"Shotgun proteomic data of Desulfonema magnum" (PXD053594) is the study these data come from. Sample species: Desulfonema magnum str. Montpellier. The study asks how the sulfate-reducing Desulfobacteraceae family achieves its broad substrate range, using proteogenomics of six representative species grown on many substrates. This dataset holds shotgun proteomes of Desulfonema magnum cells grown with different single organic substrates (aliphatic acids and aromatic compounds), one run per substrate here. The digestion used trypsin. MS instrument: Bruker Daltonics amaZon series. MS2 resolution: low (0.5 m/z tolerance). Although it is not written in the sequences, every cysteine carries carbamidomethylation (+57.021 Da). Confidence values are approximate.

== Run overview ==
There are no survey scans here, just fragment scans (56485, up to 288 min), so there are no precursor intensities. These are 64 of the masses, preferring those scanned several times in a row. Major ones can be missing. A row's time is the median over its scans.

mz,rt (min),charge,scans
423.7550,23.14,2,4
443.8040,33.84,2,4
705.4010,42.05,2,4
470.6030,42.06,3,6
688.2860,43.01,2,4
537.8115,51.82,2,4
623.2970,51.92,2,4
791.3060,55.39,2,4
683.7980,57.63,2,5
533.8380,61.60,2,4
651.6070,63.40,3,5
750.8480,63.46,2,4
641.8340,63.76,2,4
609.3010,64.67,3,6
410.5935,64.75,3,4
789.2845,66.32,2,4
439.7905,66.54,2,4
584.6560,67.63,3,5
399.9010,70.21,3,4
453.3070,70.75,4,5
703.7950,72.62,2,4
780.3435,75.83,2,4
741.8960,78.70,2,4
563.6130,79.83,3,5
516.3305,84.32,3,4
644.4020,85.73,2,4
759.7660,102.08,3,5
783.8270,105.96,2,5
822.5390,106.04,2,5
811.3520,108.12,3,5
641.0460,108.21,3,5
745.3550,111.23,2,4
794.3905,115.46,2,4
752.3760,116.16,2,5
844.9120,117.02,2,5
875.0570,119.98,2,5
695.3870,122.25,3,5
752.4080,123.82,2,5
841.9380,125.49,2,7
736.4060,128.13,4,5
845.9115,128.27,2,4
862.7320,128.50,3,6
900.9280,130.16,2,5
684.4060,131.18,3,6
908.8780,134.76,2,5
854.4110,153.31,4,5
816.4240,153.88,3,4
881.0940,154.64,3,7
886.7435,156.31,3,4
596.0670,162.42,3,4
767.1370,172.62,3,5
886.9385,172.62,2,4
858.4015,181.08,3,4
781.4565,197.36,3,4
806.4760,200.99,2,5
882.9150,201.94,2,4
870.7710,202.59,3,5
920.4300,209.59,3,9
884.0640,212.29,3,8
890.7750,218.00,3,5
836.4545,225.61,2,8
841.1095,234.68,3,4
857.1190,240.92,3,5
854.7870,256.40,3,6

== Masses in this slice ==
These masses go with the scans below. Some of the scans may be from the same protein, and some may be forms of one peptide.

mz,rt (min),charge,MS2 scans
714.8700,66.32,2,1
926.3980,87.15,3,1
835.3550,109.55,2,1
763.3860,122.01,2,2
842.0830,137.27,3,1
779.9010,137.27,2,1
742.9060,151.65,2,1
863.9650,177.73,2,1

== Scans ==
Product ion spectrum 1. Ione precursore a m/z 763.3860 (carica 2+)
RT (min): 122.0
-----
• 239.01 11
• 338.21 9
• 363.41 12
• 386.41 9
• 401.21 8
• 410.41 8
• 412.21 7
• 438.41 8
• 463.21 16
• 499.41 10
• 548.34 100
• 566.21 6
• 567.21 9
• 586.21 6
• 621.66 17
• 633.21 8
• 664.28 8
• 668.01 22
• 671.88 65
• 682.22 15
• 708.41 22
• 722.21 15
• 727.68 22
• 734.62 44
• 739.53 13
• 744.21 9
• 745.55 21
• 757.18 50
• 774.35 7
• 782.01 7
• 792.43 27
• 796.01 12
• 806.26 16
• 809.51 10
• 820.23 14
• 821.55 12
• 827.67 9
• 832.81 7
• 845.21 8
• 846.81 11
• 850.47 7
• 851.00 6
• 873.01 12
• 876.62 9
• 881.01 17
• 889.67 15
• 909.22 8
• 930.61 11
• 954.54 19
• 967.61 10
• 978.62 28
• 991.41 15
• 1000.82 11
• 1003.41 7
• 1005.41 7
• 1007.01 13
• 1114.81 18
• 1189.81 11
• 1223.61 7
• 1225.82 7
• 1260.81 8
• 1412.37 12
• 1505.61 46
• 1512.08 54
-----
Candidate: LAVQCGYWPLYR, very strong
Marked peaks: 338.21 y2, 412.21 b4, 548.34 y4, 734.62 y5, 774.35 b7-H2O, 792.43 b7, 954.54 y7, 978.62 b8, 1114.81 y8, 1225.82 y9-NH3

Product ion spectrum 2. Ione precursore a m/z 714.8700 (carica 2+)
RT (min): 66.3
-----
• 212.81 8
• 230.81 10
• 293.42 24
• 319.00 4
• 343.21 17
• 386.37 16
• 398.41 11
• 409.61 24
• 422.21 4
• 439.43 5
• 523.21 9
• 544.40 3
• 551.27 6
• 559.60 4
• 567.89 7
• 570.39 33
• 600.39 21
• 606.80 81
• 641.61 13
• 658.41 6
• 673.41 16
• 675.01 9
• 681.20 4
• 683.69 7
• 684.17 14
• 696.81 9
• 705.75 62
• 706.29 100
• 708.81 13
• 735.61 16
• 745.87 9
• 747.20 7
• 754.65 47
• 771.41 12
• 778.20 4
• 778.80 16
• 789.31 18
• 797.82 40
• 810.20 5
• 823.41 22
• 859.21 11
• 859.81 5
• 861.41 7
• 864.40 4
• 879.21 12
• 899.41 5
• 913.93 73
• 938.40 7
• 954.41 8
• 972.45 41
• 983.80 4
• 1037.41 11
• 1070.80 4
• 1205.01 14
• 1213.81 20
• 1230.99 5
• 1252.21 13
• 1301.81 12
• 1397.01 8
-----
Candidate: TDTQNDAIINPVK, very strong
Marked peaks: 343.21 y3, 439.43 y4-H2O, 570.39 y5, 606.80 y11++, 658.41 b6-NH3, 683.69 y6, 706.29 precursor-H2O++, 754.65 y7, 859.21 b8, 954.41 b9-H2O, 972.45 b9, 983.80 y9

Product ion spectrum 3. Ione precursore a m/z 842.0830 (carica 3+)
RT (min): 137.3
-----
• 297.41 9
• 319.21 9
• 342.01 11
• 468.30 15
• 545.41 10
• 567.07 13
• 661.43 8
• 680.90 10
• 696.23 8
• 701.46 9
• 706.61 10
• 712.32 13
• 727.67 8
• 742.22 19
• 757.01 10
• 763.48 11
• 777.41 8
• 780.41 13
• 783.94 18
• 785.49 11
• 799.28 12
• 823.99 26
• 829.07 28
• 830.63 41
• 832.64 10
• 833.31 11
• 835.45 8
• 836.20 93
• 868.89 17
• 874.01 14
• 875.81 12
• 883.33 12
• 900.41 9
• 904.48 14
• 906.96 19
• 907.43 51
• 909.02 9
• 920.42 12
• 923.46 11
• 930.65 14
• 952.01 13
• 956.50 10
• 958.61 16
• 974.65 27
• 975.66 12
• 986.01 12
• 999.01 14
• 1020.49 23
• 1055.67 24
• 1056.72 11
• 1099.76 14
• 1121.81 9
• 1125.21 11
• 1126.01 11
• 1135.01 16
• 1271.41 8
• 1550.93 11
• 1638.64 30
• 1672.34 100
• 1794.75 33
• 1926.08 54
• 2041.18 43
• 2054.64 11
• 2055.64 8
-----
Candidate: EGDLALIDFEGFKDGKPFAETPK, strong
Marked peaks: 468.30 b5-H2O, 545.41 y5, 567.07 y15+++, 712.32 b7, 727.67 b20+++, 742.22 y20+++, 780.41 y21+++, 799.28 y22+++, 836.20 precursor-H2O+++, 868.89 b16++, 907.43 y16++, 956.50 b9-H2O or y9-H2O, 974.65 y9 or b9, 1020.49 y18++, 1055.67 y19++, 1550.93 y14 or b14, 1926.08 y17

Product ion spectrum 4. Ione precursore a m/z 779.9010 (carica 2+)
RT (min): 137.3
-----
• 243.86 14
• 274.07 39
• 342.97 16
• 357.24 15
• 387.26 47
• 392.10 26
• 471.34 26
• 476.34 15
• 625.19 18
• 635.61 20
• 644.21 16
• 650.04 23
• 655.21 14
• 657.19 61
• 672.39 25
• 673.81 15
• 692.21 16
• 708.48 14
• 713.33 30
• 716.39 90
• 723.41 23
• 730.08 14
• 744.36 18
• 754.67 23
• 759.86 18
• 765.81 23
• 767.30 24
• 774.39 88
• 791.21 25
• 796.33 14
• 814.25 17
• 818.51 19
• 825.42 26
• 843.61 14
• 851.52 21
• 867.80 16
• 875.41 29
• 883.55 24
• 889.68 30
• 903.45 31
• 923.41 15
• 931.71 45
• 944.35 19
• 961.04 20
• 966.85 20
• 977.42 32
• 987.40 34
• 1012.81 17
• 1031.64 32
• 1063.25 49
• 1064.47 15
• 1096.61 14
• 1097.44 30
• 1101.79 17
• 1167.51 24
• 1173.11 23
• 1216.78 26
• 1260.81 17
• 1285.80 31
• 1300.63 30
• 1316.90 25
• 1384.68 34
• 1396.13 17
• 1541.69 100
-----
Candidate: DQVNAEWTDLIVR, very strong
Marked peaks: 243.86 b2, 274.07 y2, 342.97 b3, 387.26 y3, 657.19 b6, 716.39 y6, 825.42 b7-H2O, 944.35 b8, 1031.64 y8, 1216.78 y10, 1285.80 b11, 1384.68 b12

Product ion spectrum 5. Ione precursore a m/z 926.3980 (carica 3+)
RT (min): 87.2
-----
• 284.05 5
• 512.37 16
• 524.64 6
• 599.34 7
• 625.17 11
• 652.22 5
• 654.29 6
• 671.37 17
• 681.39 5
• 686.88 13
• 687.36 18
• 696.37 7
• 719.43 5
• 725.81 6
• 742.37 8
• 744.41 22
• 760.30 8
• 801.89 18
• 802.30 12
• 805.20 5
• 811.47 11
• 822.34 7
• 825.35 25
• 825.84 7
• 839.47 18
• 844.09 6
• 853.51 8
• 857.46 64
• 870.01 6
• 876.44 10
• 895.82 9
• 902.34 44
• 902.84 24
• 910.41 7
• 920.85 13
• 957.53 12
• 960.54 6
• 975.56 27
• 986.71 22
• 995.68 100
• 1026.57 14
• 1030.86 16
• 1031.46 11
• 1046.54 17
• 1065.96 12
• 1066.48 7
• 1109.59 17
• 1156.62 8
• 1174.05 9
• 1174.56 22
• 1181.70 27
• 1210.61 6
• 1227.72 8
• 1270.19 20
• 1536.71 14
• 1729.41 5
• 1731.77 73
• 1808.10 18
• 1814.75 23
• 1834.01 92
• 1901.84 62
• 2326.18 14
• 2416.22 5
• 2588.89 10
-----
Candidate: TSEISEASAVAEDDPSCAVSATAEHSR, very strong
Marked peaks: 599.34 y5, 686.88 y13++, 744.41 y14++, 801.89 y15++, 805.20 b8, 857.46 y16-H2O++, 876.44 b9, 902.34 y17++, 920.85 precursor-H2O+++, 957.53 y9, 960.54 b19++, 975.56 b10, 986.71 y19++, 1030.86 y20++ or b21-H2O++, 1046.54 b11, 1065.96 y21++, 1174.05 y23++, 1731.77 y16, 1901.84 y18

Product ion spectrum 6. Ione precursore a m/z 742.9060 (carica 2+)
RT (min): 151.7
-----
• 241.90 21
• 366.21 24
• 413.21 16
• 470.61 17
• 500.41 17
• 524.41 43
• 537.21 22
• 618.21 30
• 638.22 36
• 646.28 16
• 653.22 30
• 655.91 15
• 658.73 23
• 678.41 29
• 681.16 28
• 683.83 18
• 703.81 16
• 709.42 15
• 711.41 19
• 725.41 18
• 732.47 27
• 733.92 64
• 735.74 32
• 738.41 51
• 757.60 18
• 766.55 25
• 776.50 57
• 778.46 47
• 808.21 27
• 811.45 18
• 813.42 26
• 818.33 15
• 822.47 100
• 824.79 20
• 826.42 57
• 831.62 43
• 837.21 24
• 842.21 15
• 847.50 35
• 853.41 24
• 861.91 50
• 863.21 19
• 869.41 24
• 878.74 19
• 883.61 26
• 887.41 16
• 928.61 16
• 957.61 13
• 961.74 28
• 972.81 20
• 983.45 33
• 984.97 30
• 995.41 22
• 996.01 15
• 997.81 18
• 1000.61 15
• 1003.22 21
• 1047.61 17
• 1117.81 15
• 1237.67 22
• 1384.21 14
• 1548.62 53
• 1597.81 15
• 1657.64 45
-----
Candidate: SYIVSLIANEFTK, strong
Marked peaks: 524.41 y4, 618.21 y11++, 638.22 y5, 709.42 y6, 733.92 precursor-H2O++, 776.50 b7, 822.47 y7, 847.50 b8, 961.74 b9, 1237.67 b11

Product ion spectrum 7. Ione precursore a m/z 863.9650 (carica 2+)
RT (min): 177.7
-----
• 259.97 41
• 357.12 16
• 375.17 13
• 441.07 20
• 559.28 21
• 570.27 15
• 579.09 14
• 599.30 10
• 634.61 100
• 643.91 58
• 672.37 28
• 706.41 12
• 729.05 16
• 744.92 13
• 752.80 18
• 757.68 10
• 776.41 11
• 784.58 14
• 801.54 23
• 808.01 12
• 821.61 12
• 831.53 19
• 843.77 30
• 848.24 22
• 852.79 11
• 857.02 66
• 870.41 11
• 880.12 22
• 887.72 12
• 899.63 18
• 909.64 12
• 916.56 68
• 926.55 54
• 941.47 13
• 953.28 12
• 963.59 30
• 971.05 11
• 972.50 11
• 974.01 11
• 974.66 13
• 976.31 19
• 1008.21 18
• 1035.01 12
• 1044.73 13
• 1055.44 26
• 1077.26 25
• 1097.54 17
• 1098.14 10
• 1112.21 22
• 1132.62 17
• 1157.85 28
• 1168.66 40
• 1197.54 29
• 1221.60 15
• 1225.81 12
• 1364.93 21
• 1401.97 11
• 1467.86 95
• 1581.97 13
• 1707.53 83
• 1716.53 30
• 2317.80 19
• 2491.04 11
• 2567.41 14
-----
Candidate: (-17.03)-QTLDELKDEIIADLK, very strong
Marked peaks: 259.97 y2, 357.12 y3-H2O, 375.17 y3, 441.07 b4, 559.28 y5, 570.27 b5, 643.91 y11++, 672.37 y6, 784.58 y7-NH3, 801.54 y7, 899.63 y8-NH3, 916.56 y8, 926.55 b8, 1044.73 y9, 1055.44 b9, 1157.85 y10, 1168.66 b10, 1401.97 y12, 1467.86 b13

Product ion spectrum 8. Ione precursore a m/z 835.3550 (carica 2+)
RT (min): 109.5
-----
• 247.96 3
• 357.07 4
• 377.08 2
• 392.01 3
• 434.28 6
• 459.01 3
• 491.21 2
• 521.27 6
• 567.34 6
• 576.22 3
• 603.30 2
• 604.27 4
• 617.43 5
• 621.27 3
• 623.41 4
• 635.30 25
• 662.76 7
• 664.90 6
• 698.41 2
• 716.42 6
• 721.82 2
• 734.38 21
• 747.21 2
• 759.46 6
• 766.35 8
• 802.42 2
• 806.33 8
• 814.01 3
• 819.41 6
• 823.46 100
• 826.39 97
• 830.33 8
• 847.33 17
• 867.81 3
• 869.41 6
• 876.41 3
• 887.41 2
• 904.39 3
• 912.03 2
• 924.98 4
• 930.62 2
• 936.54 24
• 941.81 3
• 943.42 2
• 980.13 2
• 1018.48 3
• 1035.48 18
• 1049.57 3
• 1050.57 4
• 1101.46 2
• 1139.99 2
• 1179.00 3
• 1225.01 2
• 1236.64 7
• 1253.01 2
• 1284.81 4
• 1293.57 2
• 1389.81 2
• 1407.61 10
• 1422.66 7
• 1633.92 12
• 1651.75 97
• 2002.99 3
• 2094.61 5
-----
Candidate: DFDDQLIGMNSGETK, very strong
Marked peaks: 434.28 y4, 521.27 y5, 603.30 b5-H2O, 604.27 b5-NH3, 617.43 y6-H2O, 621.27 b5, 635.30 y6, 716.42 b6-H2O, 734.38 b6, 766.35 y7, 806.33 y8-NH3, 819.41 a7, 823.46 y8, 826.39 precursor-H2O++, 830.33 b7-NH3, 847.33 b7, 876.41 a8, 887.41 b8-NH3, 904.39 b8, 936.54 y9, 1018.48 b9-NH3, 1035.48 b9, 1049.57 y10, 1236.64 b11, 1293.57 b12, 1389.81 y13-H2O, 1407.61 y13, 1422.66 b13

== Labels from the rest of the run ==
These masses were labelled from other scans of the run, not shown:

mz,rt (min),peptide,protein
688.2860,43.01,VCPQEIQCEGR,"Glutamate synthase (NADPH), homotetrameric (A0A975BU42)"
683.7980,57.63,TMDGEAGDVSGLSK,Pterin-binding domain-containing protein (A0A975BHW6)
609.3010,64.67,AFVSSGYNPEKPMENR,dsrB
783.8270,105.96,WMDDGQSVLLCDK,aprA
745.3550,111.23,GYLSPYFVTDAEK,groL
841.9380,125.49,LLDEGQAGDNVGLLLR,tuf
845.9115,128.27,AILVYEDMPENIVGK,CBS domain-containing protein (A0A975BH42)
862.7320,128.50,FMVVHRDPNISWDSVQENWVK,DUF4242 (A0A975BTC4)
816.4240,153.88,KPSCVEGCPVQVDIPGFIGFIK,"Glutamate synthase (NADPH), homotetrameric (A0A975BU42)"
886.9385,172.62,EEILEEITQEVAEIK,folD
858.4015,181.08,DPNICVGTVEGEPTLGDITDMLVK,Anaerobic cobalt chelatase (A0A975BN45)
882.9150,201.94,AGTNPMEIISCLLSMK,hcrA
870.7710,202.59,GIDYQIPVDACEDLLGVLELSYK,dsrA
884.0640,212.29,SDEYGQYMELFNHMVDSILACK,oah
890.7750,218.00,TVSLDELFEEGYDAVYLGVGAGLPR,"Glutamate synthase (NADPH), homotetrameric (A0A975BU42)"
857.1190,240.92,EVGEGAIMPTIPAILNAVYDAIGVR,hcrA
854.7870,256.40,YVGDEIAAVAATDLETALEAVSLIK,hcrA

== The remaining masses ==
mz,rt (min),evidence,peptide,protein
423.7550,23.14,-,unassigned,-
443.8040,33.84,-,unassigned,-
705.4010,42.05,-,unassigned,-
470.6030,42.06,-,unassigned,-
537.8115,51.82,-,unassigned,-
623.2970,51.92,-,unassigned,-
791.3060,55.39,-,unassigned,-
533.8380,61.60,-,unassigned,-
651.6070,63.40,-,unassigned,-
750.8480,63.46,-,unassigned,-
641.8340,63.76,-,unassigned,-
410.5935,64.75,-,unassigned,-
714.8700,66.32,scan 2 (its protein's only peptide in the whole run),TDTQNDAIINPVK,Uridine phosphorylase (A0A975BQY8) (rests on one peptide)
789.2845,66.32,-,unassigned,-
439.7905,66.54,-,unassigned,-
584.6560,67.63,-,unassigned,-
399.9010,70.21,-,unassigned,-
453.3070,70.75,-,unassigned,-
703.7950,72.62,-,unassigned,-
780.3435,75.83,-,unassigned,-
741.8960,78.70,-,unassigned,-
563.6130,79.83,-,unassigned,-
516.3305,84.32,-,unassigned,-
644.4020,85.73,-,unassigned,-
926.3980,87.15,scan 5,TSEISEASAVAEDDPSCAVSATAEHSR,por1
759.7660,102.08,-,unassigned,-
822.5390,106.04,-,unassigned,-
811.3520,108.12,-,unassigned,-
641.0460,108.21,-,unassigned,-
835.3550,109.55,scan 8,DFDDQLIGMNSGETK,tig
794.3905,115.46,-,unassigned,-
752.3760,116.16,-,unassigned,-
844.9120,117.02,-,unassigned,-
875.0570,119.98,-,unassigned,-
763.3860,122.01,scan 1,LAVQCGYWPLYR,por1
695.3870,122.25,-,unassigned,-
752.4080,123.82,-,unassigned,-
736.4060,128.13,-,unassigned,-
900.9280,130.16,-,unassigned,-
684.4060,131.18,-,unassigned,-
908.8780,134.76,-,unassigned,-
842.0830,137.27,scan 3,EGDLALIDFEGFKDGKPFAETPK,tig
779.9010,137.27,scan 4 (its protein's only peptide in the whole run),DQVNAEWTDLIVR,Zinc- or iron-chelating domain-containing protein (A0A975BMJ3) (rests on one peptide)
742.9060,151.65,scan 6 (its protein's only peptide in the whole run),SYIVSLIANEFTK,SapC domain-containing protein (A0A975BMQ3) (rests on one peptide)
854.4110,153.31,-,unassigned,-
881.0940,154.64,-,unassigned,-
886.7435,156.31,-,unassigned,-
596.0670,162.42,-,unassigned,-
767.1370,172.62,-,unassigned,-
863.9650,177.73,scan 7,(-17.03)-QTLDELKDEIIADLK,tig
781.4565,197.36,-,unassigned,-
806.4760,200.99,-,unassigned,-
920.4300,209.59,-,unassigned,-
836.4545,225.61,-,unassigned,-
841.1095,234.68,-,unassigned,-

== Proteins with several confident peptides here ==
- Scans 1 and 5: 2 peptides of Pyruvate:ferredoxin oxidoreductase (por1, A0A975BMI6). These scans cover residues 1088-1099 and 1176-1202 of its 1217 residues.
- Scans 3, 7 and 8: 3 peptides of Trigger factor (tig, A0A975BN53). These scans cover residues 162-184, 200-214 and 262-276 of its 430 residues.